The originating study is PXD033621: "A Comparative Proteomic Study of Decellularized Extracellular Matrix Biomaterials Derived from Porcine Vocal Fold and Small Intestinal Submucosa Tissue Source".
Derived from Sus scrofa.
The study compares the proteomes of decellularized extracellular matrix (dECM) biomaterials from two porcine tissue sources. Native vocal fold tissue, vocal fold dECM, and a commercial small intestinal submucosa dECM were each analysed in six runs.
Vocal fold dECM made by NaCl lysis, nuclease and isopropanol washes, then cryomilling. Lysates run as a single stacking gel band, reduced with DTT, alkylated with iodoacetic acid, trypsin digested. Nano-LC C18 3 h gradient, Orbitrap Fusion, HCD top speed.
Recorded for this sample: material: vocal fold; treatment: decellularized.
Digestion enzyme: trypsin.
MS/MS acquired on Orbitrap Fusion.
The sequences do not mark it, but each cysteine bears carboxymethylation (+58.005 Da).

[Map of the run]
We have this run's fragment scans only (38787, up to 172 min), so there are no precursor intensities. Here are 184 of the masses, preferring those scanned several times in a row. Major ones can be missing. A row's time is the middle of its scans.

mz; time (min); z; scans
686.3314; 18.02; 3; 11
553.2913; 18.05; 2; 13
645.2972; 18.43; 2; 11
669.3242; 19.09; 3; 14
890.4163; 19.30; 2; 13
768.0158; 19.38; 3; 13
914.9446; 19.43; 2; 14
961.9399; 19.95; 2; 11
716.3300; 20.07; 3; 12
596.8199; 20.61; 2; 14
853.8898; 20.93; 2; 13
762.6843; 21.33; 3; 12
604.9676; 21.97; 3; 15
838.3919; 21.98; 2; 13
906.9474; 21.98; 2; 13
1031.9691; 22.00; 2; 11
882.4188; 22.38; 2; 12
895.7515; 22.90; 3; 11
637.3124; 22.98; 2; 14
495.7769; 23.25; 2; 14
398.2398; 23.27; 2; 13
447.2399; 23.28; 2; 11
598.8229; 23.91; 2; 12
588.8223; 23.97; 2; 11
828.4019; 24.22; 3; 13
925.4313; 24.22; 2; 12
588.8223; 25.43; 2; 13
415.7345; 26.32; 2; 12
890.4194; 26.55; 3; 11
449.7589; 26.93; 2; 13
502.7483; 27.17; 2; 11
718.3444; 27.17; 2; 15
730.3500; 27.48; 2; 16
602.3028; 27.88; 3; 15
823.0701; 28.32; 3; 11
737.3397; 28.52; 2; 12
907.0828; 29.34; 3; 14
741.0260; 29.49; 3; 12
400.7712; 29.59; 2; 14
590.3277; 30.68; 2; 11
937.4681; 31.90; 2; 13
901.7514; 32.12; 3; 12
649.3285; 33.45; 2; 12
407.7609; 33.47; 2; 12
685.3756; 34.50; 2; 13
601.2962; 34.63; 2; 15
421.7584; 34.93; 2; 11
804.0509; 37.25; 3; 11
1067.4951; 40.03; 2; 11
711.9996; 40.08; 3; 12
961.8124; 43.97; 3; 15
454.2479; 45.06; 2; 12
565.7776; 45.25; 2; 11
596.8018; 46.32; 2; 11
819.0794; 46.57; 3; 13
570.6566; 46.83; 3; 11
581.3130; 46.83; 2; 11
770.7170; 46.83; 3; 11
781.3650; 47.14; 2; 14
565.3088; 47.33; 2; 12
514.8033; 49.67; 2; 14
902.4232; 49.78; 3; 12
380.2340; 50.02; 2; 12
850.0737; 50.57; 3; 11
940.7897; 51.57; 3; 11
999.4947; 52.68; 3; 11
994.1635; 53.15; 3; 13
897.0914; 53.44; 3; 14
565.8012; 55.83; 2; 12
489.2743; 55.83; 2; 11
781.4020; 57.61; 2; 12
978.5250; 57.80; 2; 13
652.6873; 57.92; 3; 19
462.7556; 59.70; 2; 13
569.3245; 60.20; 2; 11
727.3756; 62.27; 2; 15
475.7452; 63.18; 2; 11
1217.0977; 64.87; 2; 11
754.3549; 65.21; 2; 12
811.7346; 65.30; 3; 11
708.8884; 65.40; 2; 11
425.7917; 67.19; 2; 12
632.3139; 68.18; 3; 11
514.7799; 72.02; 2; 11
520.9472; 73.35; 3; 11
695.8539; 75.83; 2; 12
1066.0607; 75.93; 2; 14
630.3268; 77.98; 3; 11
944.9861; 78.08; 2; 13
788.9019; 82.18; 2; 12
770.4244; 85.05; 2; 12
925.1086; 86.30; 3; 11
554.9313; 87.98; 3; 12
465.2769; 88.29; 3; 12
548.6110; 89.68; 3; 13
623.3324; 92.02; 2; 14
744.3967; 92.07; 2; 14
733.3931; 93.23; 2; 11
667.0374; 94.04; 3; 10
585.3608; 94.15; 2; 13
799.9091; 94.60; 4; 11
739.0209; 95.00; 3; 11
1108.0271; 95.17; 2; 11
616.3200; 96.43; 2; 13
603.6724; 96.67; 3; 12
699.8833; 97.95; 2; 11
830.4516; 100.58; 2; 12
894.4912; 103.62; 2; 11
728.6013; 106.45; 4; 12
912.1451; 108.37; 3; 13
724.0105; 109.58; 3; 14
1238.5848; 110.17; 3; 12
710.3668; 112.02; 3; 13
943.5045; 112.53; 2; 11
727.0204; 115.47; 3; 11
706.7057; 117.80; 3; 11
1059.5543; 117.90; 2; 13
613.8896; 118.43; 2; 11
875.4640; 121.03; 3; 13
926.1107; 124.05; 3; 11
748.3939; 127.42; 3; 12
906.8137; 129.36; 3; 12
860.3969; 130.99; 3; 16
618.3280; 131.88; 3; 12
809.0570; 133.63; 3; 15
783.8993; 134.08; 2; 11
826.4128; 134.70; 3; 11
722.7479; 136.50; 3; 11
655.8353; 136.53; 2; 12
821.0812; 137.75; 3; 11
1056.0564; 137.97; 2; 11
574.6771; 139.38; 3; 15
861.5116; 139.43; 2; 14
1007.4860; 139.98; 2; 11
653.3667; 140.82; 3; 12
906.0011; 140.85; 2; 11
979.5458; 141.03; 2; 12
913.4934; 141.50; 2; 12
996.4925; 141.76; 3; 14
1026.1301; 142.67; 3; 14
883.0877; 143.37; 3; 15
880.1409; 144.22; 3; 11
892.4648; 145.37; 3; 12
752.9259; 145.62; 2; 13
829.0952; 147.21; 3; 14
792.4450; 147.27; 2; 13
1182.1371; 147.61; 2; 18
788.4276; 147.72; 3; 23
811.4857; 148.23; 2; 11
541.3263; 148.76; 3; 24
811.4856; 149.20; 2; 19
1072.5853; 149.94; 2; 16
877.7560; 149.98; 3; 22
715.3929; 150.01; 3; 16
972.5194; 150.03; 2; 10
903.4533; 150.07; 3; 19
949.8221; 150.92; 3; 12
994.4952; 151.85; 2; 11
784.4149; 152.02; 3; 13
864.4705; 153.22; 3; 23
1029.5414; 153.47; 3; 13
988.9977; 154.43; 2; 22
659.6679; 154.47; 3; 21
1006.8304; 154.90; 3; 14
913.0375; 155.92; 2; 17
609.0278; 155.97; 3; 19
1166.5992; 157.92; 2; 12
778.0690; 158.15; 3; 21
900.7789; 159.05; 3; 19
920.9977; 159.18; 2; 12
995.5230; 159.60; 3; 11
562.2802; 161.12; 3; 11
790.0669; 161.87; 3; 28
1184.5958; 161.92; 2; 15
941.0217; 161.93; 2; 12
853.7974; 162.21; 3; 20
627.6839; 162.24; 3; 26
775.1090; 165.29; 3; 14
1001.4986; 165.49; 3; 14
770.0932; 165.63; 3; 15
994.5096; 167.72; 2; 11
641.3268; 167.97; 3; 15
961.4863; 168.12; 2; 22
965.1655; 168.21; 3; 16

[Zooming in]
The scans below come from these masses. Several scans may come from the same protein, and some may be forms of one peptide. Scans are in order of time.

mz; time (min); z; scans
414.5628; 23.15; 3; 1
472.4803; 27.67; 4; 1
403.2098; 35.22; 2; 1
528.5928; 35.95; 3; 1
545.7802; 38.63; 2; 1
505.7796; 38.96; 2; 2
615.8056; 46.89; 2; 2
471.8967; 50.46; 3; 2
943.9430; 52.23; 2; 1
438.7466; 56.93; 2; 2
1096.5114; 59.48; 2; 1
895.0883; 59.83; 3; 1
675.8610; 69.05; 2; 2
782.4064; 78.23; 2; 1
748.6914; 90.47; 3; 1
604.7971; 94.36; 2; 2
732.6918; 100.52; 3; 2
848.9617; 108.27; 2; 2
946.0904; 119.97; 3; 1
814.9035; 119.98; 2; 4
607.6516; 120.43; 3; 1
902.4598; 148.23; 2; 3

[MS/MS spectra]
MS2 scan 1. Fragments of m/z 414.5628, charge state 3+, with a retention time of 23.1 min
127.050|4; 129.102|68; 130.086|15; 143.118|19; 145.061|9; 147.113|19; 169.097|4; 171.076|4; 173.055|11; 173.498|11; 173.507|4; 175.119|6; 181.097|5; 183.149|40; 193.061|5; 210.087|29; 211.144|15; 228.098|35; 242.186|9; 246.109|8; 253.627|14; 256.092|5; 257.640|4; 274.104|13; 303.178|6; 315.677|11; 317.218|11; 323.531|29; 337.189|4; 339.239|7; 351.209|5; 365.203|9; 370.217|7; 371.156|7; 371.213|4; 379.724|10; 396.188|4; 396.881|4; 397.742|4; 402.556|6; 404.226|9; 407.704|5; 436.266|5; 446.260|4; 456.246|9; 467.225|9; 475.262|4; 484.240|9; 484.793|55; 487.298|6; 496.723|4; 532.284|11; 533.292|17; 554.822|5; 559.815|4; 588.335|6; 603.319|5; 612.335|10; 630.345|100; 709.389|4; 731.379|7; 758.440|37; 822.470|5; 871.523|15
Assigned peaks: y1-H2O 129.10, y1-NH3 130.09, a2 145.06, y1 147.11, b2 173.06, internal PL-CO 183.15, internal PL 211.14, y2-H2O 242.19, a3 246.11, b3-H2O 256.09, b3 274.10, y6 2+ 315.68, y3 317.22, y9 3+ 323.53, internal PLK 339.24, b4 371.16, y7-NH3 2+ 371.21, y7 2+ 379.72, y8 2+ 436.27, y4 446.26, a5 456.25, b5 484.24, y9 2+ 484.79, y5 533.29, y11-H2O 2+ 554.82, b6 612.34, y6 630.35, b7 709.39, y7 758.44, y8 871.52
Best candidate: DGTPLKPSEGIK
Estimated confidence: very high, 99%
From: Titin (A0A480SN35)

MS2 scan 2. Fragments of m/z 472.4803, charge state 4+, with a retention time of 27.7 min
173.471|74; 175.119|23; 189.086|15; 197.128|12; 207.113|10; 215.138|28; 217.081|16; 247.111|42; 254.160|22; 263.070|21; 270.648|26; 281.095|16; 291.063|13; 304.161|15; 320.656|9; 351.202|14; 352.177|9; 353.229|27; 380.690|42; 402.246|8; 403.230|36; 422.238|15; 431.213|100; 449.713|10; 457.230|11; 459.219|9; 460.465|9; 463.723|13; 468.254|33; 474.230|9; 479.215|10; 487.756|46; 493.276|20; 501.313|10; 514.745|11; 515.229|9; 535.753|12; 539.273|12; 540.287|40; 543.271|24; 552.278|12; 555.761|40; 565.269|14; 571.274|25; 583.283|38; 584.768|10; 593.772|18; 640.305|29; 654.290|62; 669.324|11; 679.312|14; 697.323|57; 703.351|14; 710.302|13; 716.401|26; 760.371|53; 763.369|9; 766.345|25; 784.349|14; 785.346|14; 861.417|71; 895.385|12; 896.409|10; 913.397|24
Assigned peaks: y1 175.12, internal SE-CO 189.09, internal PV 197.13, internal IT 215.14, internal SE 217.08, b2 254.16, y4 2+ 270.65, y2 304.16, b6 2+ 320.66, y5 2+ 352.18, b3 353.23, y6 2+ 380.69, y3 403.23, y7 2+ 431.21, b4 468.25, y8 2+ 487.76, y4 540.29, y9-H2O 2+ 543.27, y9 2+ 552.28, b11-NH3 2+ 555.76, b5-H2O 565.27, b5 583.28, b6 640.31, b7-H2O 679.31, b7 697.32, y5 703.35, y6 760.37, b8-H2O 766.35, b8 784.35, y7 861.42, b9-H2O 895.39, b9 913.40
Best candidate: RPVDDGGSEITGYHVER
Estimated confidence: very high, 99%
From: Titin (A0A480SN35)

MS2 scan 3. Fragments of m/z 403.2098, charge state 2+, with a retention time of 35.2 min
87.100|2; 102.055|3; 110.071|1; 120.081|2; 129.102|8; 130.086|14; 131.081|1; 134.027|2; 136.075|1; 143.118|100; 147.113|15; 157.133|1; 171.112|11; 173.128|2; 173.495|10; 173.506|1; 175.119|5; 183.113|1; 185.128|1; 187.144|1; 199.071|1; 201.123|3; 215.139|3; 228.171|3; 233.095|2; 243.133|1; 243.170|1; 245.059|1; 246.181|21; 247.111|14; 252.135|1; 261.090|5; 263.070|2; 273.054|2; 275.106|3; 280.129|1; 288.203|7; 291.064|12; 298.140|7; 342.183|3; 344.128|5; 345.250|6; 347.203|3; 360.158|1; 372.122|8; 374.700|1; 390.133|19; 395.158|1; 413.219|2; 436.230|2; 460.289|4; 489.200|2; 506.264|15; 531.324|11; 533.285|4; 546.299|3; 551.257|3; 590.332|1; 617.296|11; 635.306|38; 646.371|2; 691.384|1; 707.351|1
Assigned peaks: imm E 102.06, y1-H2O 129.10, y1-NH3 130.09, a2 143.12, y1 147.11, b2 171.11, internal LE-CO 215.14, y2-H2O 228.17, internal CV-CO 233.10, internal LE 243.13, y2 246.18, internal CV 261.09, internal EC-CO 263.07, internal EC-H2O 273.05, internal EC 291.06, y3 345.25, internal CVV 360.16, internal ECV-H2O 372.12, y6 2+ 374.70, internal ECV 390.13, internal ECVV 489.20, y4 506.26, y5-H2O 617.30, y5 635.31
Best candidate: GLECVVK
Estimated confidence: very high, 99%
From: Titin (A0A480SN35)

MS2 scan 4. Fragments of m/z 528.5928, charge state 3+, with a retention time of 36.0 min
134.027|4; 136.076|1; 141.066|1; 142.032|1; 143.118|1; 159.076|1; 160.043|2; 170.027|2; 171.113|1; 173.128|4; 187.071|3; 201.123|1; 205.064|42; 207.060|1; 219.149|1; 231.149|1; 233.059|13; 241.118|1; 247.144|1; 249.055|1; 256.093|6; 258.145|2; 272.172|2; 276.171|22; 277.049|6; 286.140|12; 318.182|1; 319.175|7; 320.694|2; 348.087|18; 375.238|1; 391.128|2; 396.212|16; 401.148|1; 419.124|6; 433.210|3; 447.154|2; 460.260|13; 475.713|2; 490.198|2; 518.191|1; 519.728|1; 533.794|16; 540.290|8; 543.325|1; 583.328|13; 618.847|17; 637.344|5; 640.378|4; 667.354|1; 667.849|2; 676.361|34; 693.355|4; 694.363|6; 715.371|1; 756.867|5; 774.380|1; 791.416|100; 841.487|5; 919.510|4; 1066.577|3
Assigned peaks: internal AV-CO 143.12, internal DA-CO 159.08, internal AV 171.11, internal DA 187.07, a2 205.06, internal VF-CO 219.15, b2 233.06, internal VF 247.14, internal CD-CO 249.06, y2 272.17, internal FK 276.17, internal CD 277.05, internal DAV 286.14, internal AVF 318.18, y6 2+ 319.18, b3 348.09, internal VFK 375.24, a4 391.13, y8 2+ 396.21, b4 419.12, internal DAVF 433.21, internal CDAV 447.15, y9 2+ 460.26, a5 490.20, b5 518.19, y10 2+ 533.79, y5 540.29, y11 2+ 583.33, y12 2+ 618.85, y6 637.34, y13-H2O 2+ 667.35, y13-NH3 2+ 667.85, y13 2+ 676.36, y7 694.36, y14 2+ 756.87, y8 791.42, y9 919.51, y10 1066.58
Best candidate: ACDAVFKPGPPGNPR
Estimated confidence: very high, 99%
From: Titin (A0A480SN35)

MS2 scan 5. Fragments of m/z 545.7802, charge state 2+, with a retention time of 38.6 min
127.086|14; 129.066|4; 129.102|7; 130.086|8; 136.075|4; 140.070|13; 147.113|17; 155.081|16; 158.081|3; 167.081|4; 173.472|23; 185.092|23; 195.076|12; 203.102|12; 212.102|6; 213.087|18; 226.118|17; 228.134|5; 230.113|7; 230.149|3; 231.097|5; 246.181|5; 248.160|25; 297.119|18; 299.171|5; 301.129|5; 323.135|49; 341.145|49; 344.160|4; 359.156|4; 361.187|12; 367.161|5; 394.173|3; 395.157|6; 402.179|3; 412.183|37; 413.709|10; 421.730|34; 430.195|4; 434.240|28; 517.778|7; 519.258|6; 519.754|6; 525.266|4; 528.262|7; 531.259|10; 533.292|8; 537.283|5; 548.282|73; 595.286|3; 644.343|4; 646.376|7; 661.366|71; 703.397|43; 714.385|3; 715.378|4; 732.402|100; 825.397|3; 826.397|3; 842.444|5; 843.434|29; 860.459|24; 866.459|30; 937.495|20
Assigned peaks: y1-H2O 129.10, y1-NH3 130.09, y1 147.11, a2 203.10, internal TQ-H2O 212.10, b2-H2O 213.09, internal LN 228.13, internal TQ 230.11, y2-H2O 230.15, b2 231.10, y2 248.16, internal ALN 299.17, internal NW 301.13, b3-H2O 341.15, b3 359.16, internal NWT 402.18, b4-H2O 412.18, y7-H2O 2+ 421.73, b4 430.20, y3 434.24, b5-H2O 525.27, y4-NH3 531.26, y4 548.28, y5-NH3 644.34, y5 661.37, y6-NH3 715.38, y6 732.40, y7-H2O 842.44, y7-NH3 843.43, y7 860.46
Best candidate: ETQALNWTK
Estimated confidence: very high, 99%
From: Titin (A0A480SN35)
Likely interfering peptide: GPAYGLSAEVK, charge 2, m/z 546.29; its peaks: b2 155.08, b3 226.12, y2 246.18, y5 533.29, y6 646.38, y7 703.40, y8 866.46, y9 937.50

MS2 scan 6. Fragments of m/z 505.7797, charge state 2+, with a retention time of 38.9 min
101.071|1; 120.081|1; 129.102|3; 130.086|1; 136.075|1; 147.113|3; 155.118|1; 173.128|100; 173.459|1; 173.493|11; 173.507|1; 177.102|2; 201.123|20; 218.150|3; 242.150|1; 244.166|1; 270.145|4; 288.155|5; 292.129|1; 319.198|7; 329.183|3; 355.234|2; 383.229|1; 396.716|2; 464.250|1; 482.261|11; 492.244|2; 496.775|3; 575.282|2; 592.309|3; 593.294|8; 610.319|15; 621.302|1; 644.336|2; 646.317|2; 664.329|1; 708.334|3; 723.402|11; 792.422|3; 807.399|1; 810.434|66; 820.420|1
Assigned peaks: imm Q 101.07, y1-H2O 129.10, y1-NH3 130.09, imm Y 136.08, y1 147.11, a2 173.13, b2 201.12, y2 218.15, internal LQ 242.15, b3-H2O 270.15, b3 288.16, internal QY 292.13, y3 319.20, internal SLQ 329.18, b4-H2O 383.23, y7-H2O 2+ 396.72, y4-H2O 464.25, y4 482.26, internal SLQY 492.24, precursor-H2O 2+ 496.78, y5-H2O 592.31, y5-NH3 593.29, y5 610.32, y6 723.40, y7-H2O 792.42, y7 810.43
Best candidate: SLSLQYTAK
Estimated confidence: very high, 99%
From: Titin (A0A480SN35)

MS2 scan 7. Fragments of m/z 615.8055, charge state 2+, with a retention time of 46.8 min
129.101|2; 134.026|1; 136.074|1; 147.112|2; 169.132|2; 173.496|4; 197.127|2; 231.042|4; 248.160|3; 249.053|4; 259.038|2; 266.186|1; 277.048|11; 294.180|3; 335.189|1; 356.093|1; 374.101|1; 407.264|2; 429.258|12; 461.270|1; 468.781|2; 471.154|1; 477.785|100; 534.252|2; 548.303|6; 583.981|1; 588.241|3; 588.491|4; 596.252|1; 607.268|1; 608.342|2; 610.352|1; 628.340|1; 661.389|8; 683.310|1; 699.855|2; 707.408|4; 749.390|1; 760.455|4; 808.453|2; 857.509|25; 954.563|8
Assigned peaks: y1-H2O 129.10, a1 134.03, y1 147.11, internal PV-CO 169.13, internal PV 197.13, y2 248.16, a2 249.05, b2-H2O 259.04, b2 277.05, internal PPV 294.18, b3-H2O 356.09, b3 374.10, internal PPVI 407.26, y8 2+ 429.26, y4 461.27, y9-H2O 2+ 468.78, b4 471.15, y9 2+ 477.79, y5 548.30, internal PPVISN 608.34, internal PVISNV 610.35, y6 661.39, b6 683.31, y7 760.46, y8 857.51, y9 954.56
Best candidate: CDPPVISNVTK
Estimated confidence: very high, 99%
From: Titin (A0A480SN35)

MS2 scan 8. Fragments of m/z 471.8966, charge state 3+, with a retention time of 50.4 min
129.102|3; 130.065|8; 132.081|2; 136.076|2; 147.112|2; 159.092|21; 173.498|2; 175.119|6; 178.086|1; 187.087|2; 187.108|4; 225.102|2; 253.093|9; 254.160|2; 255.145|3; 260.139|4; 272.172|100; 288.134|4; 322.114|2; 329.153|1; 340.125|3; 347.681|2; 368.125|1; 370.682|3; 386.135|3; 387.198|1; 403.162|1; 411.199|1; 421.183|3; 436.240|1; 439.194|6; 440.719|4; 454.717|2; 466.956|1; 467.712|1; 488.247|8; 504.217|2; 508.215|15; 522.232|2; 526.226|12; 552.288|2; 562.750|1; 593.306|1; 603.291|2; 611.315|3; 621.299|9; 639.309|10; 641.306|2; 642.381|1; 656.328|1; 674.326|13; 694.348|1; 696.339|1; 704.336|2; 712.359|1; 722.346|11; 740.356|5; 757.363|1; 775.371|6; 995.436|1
Assigned peaks: imm W 159.09, y1 175.12, internal SV 187.11, b2 253.09, y2-H2O 254.16, y2-NH3 255.15, internal TW-CO 260.14, y2 272.17, internal TW 288.13, b3-H2O 322.11, y5-NH3 2+ 329.15, b3 340.13, b7 2+ 370.68, y3 387.20, internal WTD 403.16, a4 411.20, b4-H2O 421.18, b4 439.19, b8-H2O 2+ 454.72, y4 488.25, b5-H2O 508.22, b5 526.23, b10-H2O 2+ 562.75, a6 611.32, b6-H2O 621.30, b6 639.31, y5 674.33, a7 712.36, b7-H2O 722.35, b7 740.36, y6-H2O 757.36, y6 775.37
Best candidate: HDSVSLTWTDPR
Estimated confidence: very high, 99%
From: Titin (A0A480SN35)

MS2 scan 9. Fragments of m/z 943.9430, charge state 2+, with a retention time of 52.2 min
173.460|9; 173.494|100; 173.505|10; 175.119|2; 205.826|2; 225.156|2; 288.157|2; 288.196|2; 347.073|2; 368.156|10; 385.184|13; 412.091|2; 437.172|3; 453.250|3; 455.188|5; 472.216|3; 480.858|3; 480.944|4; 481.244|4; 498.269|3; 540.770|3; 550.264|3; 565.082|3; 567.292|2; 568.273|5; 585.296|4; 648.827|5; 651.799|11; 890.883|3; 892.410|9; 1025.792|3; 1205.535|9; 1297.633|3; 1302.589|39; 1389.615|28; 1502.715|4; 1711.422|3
Assigned peaks: b5-NH3 368.16, b5 385.18, b6-NH3 481.24, b6 498.27, b7-H2O 567.29, b7-NH3 568.27, b7 585.30, y12 2+ 651.80, y8 892.41, y11 1205.54, y12 1302.59, y13 1389.62, y14 1502.72
Best candidate: NAAGAISPPSEPSDAITCK
Estimated confidence: high, 90%
From: Titin (A0A480SN35)

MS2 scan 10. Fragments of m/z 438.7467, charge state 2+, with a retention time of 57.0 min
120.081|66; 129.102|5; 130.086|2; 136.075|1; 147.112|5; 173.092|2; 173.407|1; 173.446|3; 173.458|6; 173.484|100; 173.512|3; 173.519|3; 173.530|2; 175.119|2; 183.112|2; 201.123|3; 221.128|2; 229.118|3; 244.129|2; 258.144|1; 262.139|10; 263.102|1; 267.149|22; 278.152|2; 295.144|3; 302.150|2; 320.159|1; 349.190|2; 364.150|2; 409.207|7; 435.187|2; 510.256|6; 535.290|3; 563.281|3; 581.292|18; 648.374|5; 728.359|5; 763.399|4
Assigned peaks: y1-H2O 129.10, y1-NH3 130.09, y1 147.11, a2 201.12, b2 229.12, y2 278.15, y3 349.19, y5 535.29, y6 648.37, y7 763.40
Best candidate: IDLSVAMK
Estimated confidence: high, 90%
From: Titin (A0A480SN35)
Likely interfering peptide: FFATFDK, charge 2, m/z 438.22; its peaks: y2 262.14, b2 295.14, y3 409.21, y4 510.26, y5 581.29, y6 728.36

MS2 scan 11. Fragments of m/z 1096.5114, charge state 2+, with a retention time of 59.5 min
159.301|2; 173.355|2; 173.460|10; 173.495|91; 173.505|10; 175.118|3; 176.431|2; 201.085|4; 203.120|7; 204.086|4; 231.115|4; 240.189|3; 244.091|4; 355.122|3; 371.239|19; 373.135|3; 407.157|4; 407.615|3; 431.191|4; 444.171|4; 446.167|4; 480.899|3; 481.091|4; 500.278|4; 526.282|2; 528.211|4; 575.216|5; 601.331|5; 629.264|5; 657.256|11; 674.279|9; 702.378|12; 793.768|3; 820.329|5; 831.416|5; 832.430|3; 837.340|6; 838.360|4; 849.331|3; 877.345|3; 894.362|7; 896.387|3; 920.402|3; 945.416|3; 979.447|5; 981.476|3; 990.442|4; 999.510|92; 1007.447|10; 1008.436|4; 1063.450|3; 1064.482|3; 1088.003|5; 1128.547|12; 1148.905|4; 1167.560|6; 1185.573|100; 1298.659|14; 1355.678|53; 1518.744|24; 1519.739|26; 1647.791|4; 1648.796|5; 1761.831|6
Assigned peaks: y1 175.12, internal AE 201.09, a2 203.12, b2 231.12, internal EN 244.09, internal ENE-H2O 355.12, y3 371.24, internal ENE 373.14, internal NEY 407.16, b4 431.19, internal AENE 444.17, internal MAEN 446.17, y4 500.28, b5-NH3 528.21, y5 601.33, b6-NH3 657.26, b6 674.28, y6 702.38, b7-NH3 820.33, y7 831.42, b7 837.34, b8-NH3 877.35, b8 894.36, a9 979.45, y9 999.51, b9 1007.45, b10 1064.48, precursor-NH3 2+ 1088.00, y10 1128.55, y11-H2O 1167.56, y11 1185.57, y12 1298.66, y13 1355.68, y14 1518.74, y14 isotope 1519.74, y15 1647.79, y15 isotope 1648.80, y16 1761.83
Best candidate: VMAENEYGIGEPAETTEPVR
Estimated confidence: very high, 99%
From: Titin (A0A480SN35)

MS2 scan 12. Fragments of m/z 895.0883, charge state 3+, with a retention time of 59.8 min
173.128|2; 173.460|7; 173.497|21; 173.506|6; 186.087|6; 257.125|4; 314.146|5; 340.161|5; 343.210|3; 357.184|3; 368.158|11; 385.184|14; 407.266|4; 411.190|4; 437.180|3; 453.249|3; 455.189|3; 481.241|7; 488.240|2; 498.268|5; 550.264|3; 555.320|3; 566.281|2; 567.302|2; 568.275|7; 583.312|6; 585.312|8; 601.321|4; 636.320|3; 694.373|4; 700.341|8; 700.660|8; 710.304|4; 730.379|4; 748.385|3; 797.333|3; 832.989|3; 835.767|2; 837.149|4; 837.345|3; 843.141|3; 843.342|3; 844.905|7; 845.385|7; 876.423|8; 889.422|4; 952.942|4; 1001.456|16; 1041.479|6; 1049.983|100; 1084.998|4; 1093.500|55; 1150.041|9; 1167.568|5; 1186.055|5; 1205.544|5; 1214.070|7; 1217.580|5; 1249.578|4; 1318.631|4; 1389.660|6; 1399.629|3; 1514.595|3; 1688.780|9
Compared with scan 9, the neutral mass is about 796.37 Da heavier. Shared peaks include scan 9's b5 and b6. Moved by the same mass: that scan's y8 to 1688.78 (y15 here).
Assigned peaks: b2 186.09, b3 257.13, b4 314.15, y3 343.21, b5-NH3 368.16, b5 385.18, internal PPSE 411.19, b6-NH3 481.24, b6 498.27, b7-NH3 568.28, y18 2+ 1001.46, y19-NH3 2+ 1041.48, y20 2+ 1093.50, y21 2+ 1150.04, y10 1205.54, y23 2+ 1214.07, y11 1318.63, y12 1389.66, y15 1688.78
Best candidate: NAAGAISPPSEPSDAITCKDDIEAPR
Estimated confidence: very high, 99%
From: Titin (A0A480SN35)

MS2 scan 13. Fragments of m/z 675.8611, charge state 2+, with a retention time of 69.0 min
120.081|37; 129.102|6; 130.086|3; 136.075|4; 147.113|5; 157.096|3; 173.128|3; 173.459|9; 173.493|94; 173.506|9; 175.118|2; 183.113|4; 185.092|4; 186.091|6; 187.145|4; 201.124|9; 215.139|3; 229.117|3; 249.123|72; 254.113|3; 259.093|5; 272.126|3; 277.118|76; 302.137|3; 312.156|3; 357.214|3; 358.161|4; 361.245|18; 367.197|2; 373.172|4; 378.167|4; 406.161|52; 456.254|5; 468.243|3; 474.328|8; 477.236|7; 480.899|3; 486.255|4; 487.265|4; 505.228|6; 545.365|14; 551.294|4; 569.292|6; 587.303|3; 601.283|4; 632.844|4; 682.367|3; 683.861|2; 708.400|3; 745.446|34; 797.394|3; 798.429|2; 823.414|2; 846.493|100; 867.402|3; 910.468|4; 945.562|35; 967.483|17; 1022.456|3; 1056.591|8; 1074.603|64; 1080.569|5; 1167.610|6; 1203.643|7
Assigned peaks: imm F 120.08, y1-H2O 129.10, y1-NH3 130.09, y1 147.11, internal VT-CO 173.13, internal VT-H2O 183.11, internal IT-CO 187.15, internal VT 201.12, internal IT 215.14, internal EV 229.12, a2 249.12, internal AEA-H2O 254.11, internal EE 259.09, internal AEA 272.13, b2 277.12, internal TAE 302.14, internal EEV 358.16, y3 361.25, internal TAEA 373.17, a3 378.17, b3 406.16, y4 474.33, a4 477.24, b4 505.23, y5 545.37, y7 745.45, y8 846.49, y9 945.56, y10-H2O 1056.59, y10 1074.60, y11 1203.64
Best candidate: FEEVTAEAITLK
Estimated confidence: very high, 99%
From: Titin (A0A480SN35)

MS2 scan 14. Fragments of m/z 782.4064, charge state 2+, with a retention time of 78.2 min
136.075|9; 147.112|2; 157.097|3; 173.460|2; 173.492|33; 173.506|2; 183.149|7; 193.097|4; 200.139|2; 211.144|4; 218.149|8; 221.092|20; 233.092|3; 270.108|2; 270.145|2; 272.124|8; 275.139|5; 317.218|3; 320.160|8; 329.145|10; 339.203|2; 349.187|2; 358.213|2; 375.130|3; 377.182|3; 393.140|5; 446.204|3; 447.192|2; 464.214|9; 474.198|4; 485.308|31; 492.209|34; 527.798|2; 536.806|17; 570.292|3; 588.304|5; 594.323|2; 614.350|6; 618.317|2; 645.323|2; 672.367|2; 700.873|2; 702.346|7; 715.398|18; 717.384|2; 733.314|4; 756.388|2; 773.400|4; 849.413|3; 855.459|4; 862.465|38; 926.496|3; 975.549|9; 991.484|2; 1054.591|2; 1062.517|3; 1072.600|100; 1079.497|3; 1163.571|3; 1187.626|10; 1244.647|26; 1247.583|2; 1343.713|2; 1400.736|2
Assigned peaks: imm Y 136.08, y1 147.11, internal GV 157.10, internal PI-CO 183.15, a2 193.10, y2-H2O 200.14, internal PI 211.14, y2 218.15, b2 221.09, internal GDP 270.11, internal VGD 272.12, y3 317.22, b3 320.16, internal GVGD 329.15, internal PAVA 339.20, a4 349.19, internal PIF 358.21, b4 377.18, a5 464.21, b5-H2O 474.20, y5 485.31, b5 492.21, y10-H2O 2+ 527.80, y10 2+ 536.81, internal PIFTE 588.30, y11 2+ 594.32, y6 614.35, y13 2+ 672.37, y14 2+ 700.87, b7 702.35, y7 715.40, precursor-H2O 2+ 773.40, b8 849.41, y8 862.47, y9 975.55, y10-H2O 1054.59, y10 1072.60, b10 1079.50, y11 1187.63, y12 1244.65, b12 1247.58, y13 1343.71, y14 1400.74
Best candidate: YGVGDPIFTEPAVAK
Estimated confidence: very high, 99%
From: Titin (A0A480SN35)

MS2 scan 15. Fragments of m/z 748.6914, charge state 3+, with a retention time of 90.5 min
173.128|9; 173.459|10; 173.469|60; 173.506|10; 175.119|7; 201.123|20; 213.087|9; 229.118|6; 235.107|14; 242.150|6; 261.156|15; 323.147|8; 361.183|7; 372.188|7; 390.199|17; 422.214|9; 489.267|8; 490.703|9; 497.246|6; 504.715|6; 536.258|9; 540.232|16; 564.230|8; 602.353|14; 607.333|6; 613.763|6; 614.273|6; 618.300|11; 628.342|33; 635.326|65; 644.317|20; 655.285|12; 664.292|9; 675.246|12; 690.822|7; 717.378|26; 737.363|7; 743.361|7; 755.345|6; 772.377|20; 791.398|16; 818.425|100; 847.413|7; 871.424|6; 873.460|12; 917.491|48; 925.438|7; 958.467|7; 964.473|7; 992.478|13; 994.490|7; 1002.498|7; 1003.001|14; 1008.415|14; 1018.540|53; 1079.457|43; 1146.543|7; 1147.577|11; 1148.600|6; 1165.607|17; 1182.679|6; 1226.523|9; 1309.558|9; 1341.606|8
Assigned peaks: internal TV-CO 173.13, internal TV 201.12, internal PD 213.09, internal DL 229.12, y3 261.16, b3 323.15, y4-H2O 372.19, y4 390.20, b4 422.21, y5 489.27, b9 2+ 504.72, b5 536.26, b10 2+ 540.23, y6 602.35, a6 607.33, b11 2+ 613.76, b6-NH3 618.30, b6 635.33, b12-H2O 2+ 655.29, b12 2+ 664.29, y13-NH3 2+ 690.82, y7 717.38, b14-H2O 2+ 755.35, y8 818.43, b8 847.41, y9 917.49, b9 1008.42, y10 1018.54, b10 1079.46, y11 1165.61, b11 1226.52, b12-H2O 1309.56
Best candidate: ANHVNVPDCAFTVTDLVEGGK
Estimated confidence: very high, 99%
From: Titin (A0A480SN35)

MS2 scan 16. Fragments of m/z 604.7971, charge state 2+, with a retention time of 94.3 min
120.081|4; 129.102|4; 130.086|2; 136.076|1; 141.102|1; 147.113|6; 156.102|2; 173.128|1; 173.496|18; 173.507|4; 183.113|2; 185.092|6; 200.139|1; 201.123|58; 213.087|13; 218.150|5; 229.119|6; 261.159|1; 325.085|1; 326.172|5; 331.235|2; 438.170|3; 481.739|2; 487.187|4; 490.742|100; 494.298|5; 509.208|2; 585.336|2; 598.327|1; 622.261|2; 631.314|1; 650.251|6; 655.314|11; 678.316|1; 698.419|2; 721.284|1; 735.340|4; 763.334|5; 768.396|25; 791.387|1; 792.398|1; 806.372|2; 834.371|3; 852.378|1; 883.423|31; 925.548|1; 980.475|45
Assigned peaks: y1-H2O 129.10, y1-NH3 130.09, imm Y 136.08, y1 147.11, internal PD-CO 185.09, y2-H2O 200.14, a2 201.12, internal PD 213.09, y2 218.15, b2 229.12, internal CY 325.09, b3 326.17, y3 331.24, internal LCY 438.17, y8-H2O 2+ 481.74, internal PDLC 487.19, y8 2+ 490.74, y4 494.30, internal CYLA 509.21, internal PDLCY 650.25, y5 655.31, internal PDLCYL 763.33, y6 768.40, y7 883.42, y8 980.48
Best candidate: DIPDLCYLAK
Estimated confidence: very high, 99%
From: Titin (A0A480SN35)

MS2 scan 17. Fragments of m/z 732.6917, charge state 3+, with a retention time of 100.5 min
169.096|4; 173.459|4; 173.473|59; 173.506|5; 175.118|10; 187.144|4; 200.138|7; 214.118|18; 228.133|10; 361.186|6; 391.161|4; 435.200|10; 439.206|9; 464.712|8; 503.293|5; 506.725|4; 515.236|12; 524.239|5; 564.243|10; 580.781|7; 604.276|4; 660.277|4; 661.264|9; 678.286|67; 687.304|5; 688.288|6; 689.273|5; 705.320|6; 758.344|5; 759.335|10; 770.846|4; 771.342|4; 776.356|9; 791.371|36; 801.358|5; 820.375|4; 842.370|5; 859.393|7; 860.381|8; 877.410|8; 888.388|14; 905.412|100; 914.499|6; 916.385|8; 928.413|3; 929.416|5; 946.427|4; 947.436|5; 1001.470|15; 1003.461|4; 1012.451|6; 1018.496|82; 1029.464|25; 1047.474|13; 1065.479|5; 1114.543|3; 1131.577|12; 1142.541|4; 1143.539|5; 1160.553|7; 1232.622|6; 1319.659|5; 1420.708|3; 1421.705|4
Assigned peaks: y1 175.12, internal LN-CO 200.14, b2 214.12, internal LN 228.13, b3 361.19, internal NFE 391.16, y3 435.20, y4 564.24, b5 604.28, y5-H2O 660.28, y5-NH3 661.26, y5 678.29, b6-H2O 687.30, b6-NH3 688.29, b6 705.32, b7-H2O 758.34, b7-NH3 759.34, b7 776.36, y6 791.37, b8-H2O 859.39, b8-NH3 860.38, b8 877.41, y7-NH3 888.39, y7 905.41, b9-H2O 946.43, y8-NH3 1001.47, y8 1018.50, b10-H2O 1047.47, b10 1065.48, y9-NH3 1114.54, y9 1131.58, b11-H2O 1160.55, y10 1232.62, y11 1319.66, y12 1420.71, y12 isotope 1421.71
Best candidate: VNFENTATSTILNINECVR
Estimated confidence: very high, 99%
From: Titin (A0A480SN35)

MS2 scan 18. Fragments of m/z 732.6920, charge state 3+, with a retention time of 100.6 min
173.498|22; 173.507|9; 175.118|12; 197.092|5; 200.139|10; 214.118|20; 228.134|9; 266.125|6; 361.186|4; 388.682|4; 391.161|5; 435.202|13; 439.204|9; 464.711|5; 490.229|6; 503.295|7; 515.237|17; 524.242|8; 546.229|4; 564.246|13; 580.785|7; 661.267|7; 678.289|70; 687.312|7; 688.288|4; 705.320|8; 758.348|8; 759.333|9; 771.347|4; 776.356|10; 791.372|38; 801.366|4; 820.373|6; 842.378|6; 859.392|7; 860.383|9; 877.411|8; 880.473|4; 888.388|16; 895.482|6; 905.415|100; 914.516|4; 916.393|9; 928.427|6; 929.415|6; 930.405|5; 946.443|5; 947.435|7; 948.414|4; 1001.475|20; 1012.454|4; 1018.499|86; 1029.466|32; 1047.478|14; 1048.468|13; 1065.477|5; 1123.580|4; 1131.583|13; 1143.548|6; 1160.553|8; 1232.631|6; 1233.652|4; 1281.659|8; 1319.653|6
The same precursor as scan 17 and at about the same time. Recurring here: scan 17's y4, y5, y6, y7, y8, y9, y10 and y11.
Assigned peaks: y1 175.12, b2-NH3 197.09, internal LN-CO 200.14, b2 214.12, internal LN 228.13, b3 361.19, internal NFE 391.16, y3 435.20, b4 490.23, y4-H2O 546.23, y4 564.25, y5-NH3 661.27, y5 678.29, b6-H2O 687.31, b6-NH3 688.29, b6 705.32, b7-H2O 758.35, b7-NH3 759.33, b7 776.36, y6 791.37, b8-H2O 859.39, b8-NH3 860.38, b8 877.41, y7-NH3 888.39, y7 905.42, y8-NH3 1001.48, y8 1018.50, b10-H2O 1047.48, b10-NH3 1048.47, b10 1065.48, y9 1131.58, b11-H2O 1160.55, y10 1232.63, y11 1319.65
Best candidate: VNFENTATSTILNINECVR
Estimated confidence: very high, 99%
From: Titin (A0A480SN35)

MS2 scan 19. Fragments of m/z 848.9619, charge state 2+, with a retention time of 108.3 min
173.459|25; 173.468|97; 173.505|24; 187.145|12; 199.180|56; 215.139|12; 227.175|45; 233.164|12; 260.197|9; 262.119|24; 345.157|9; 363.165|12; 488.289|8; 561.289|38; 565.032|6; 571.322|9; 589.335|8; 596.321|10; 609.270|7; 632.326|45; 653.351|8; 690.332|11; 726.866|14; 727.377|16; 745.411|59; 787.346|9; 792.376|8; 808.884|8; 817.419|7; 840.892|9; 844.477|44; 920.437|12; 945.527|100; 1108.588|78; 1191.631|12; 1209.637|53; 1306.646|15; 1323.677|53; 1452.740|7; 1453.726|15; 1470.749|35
Assigned peaks: a2 199.18, b2 227.18, y2 260.20, internal FN 262.12, internal FNT-H2O 345.16, internal FNT 363.17, b4 488.29, y5 561.29, b5-H2O 571.32, b5 589.34, y11-H2O 2+ 596.32, y6 632.33, y13-H2O 2+ 726.87, y7 745.41, y8 844.48, y9 945.53, y10 1108.59, y11-H2O 1191.63, y11 1209.64, y12-NH3 1306.65, y12 1323.68, y13-H2O 1452.74, y13-NH3 1453.73, y13 1470.75
Best candidate: LLFNTYTVLAGEDLK
Estimated confidence: very high, 99%
From: Titin (A0A480SN35)

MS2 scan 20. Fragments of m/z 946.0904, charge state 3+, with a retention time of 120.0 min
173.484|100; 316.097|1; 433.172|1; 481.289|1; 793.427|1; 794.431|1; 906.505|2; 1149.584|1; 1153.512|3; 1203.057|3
Assigned peaks: b3-H2O 316.10, b4 433.17, y6 793.43, y7 906.51
Best candidate: DSMVVCWGHPDSDGGSEIINYIVER
Estimated confidence: low, 60%
From: Titin (A0A480SN35), if the peptide is right

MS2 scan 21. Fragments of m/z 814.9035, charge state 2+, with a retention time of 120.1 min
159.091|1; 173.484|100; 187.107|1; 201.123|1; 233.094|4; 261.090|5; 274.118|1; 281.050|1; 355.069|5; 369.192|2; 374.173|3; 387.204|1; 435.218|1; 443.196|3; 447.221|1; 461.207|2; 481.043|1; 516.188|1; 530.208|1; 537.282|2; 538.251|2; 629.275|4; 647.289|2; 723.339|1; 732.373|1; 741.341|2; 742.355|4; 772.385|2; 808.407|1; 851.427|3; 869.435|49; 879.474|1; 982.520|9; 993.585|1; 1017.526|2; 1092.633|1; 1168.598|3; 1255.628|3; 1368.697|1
Assigned peaks: imm W 159.09, y2-NH3 201.12, a2 233.09, b2 261.09, internal SW 274.12, internal LSW-H2O 369.19, b3 374.17, internal LSW 387.20, y9 2+ 435.22, b4-H2O 443.20, y5 447.22, b4 461.21, internal PPLDD 538.25, b5-H2O 629.28, b5 647.29, b6-H2O 742.36, y8 772.39, y9-H2O 851.43, y9 869.44, y10 982.52, y11 1168.60, y12 1255.63
Best candidate: CVLSWLPPLDDGGAK
Estimated confidence: very high, 99%
From: Titin (A0A480SN35)

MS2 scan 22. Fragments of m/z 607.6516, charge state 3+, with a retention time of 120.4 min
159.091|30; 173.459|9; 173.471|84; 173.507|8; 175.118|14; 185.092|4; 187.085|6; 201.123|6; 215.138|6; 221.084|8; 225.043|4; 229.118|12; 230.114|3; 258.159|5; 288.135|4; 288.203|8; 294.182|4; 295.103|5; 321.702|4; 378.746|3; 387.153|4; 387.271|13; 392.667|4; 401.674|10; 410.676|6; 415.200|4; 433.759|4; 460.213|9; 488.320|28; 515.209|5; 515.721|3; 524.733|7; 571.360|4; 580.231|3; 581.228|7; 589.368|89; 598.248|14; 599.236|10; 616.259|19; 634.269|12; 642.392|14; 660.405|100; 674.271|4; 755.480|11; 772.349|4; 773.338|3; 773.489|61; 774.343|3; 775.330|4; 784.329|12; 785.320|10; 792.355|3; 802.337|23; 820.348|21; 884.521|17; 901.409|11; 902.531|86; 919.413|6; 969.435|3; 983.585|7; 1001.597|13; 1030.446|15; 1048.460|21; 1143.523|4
Assigned peaks: imm W 159.09, y1 175.12, internal TV 201.12, internal VE 229.12, b2 230.11, internal TW 288.14, y2 288.20, y6-H2O 2+ 321.70, y3 387.27, internal WVE 415.20, y4 488.32, b5-H2O 515.21, y5-H2O 571.36, y5 589.37, b6-H2O 616.26, b6 634.27, y6-H2O 642.39, y6 660.41, y7-H2O 755.48, y7 773.49, a7 792.36, b7-H2O 802.34, b7 820.35, y8-H2O 884.52, b8-H2O 901.41, y8 902.53, b8 919.41, y9-H2O 983.59, y9 1001.60, b9-H2O 1030.45, b9 1048.46, b10-H2O 1143.52
Best candidate: QTDSTTWVELATTVIR
Estimated confidence: very high, 99%
From: Titin (A0A480SN35)

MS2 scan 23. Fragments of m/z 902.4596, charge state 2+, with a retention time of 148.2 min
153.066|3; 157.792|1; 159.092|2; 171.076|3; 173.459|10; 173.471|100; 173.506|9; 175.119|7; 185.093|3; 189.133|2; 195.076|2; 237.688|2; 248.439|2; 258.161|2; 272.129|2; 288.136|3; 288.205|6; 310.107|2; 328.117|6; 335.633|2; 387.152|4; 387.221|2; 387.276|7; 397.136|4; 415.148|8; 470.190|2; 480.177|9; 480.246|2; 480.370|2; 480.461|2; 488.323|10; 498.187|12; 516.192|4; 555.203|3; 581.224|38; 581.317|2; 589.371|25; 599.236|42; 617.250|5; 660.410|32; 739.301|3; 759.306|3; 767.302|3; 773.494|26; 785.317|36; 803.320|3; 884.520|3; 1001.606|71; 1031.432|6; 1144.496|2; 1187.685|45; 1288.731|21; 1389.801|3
Compared with scan 22, the neutral mass is about 17.03 Da lighter. The peaks in common include scan 22's y1, y2, y3, y4, y5, y6, y7 and y9. Shifted by that mass: that scan's b6 to 617.25, b7 to 803.32, b9 to 1031.43.
Assigned peaks: imm W 159.09, y1 175.12, a2 185.09, b2-H2O 195.08, internal TW 288.14, y2 288.21, b3-H2O 310.11, b3 328.12, a4 387.15, y3 387.28, b4-H2O 397.14, b4 415.15, y4 488.32, b5-H2O 498.19, b5 516.19, y5 589.37, b6-H2O 599.24, b6 617.25, y6 660.41, y7 773.49, b7-H2O 785.32, b7 803.32, y8-H2O 884.52, y9 1001.61, b9 1031.43, y10 1187.69, y11 1288.73, y12 1389.80
Best candidate: [Gln->pyro-Glu]-QTDSTTWVELATTVIR
Estimated confidence: very high, 99%
From: Titin (A0A480SN35)

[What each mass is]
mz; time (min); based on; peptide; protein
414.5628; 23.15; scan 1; DGTPLKPSEGIK; Titin (A0A480SN35)
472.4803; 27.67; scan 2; RPVDDGGSEITGYHVER; Titin (A0A480SN35)
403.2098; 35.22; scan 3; GLECVVK; Titin (A0A480SN35)
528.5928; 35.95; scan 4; ACDAVFKPGPPGNPR; Titin (A0A480SN35)
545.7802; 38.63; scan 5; ETQALNWTK; Titin (A0A480SN35)
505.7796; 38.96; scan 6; SLSLQYTAK; Titin (A0A480SN35)
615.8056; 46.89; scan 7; CDPPVISNVTK; Titin (A0A480SN35)
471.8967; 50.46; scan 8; HDSVSLTWTDPR; Titin (A0A480SN35)
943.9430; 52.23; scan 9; NAAGAISPPSEPSDAITCK; Titin (A0A480SN35)
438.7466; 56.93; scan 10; IDLSVAMK; Titin (A0A480SN35)
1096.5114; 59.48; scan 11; VMAENEYGIGEPAETTEPVR; Titin (A0A480SN35)
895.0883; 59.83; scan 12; NAAGAISPPSEPSDAITCKDDIEAPR; Titin (A0A480SN35)
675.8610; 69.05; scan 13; FEEVTAEAITLK; Titin (A0A480SN35)
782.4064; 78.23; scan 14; YGVGDPIFTEPAVAK; Titin (A0A480SN35)
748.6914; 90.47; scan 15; ANHVNVPDCAFTVTDLVEGGK; Titin (A0A480SN35)
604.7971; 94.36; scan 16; DIPDLCYLAK; Titin (A0A480SN35)
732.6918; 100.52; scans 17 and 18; VNFENTATSTILNINECVR; Titin (A0A480SN35)
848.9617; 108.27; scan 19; LLFNTYTVLAGEDLK; Titin (A0A480SN35)
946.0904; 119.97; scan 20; DSMVVCWGHPDSDGGSEIINYIVER (uncertain); Titin (A0A480SN35), if the peptide is right
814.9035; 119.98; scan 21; CVLSWLPPLDDGGAK; Titin (A0A480SN35)
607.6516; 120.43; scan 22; QTDSTTWVELATTVIR; Titin (A0A480SN35)
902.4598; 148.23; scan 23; [Gln->pyro-Glu]-QTDSTTWVELATTVIR; Titin (A0A480SN35)

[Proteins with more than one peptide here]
- Scans 1, 2, 3, 4, 5, 6, 7, 8, 9, 10, 11, 12, 13, 14, 15, 16, 17, 18, 19, 21, 22 and 23: 20 peptides of Titin (A0A480SN35). These scans cover residues 14070-14077, 14107-14118, 14243-14257, 14266-14276, 14303-14311, 14710-14718, 14761-14770, 14860-14871, 14964-14975, 15098-15118, 15369-15385, 15716-15735, 15794-15800, 15887-15905, 15975-15990, 16210-16235, 16347-16361, 16524-16538 and 16927-16941 of its 28113 residues. Scan 20 may belong here too.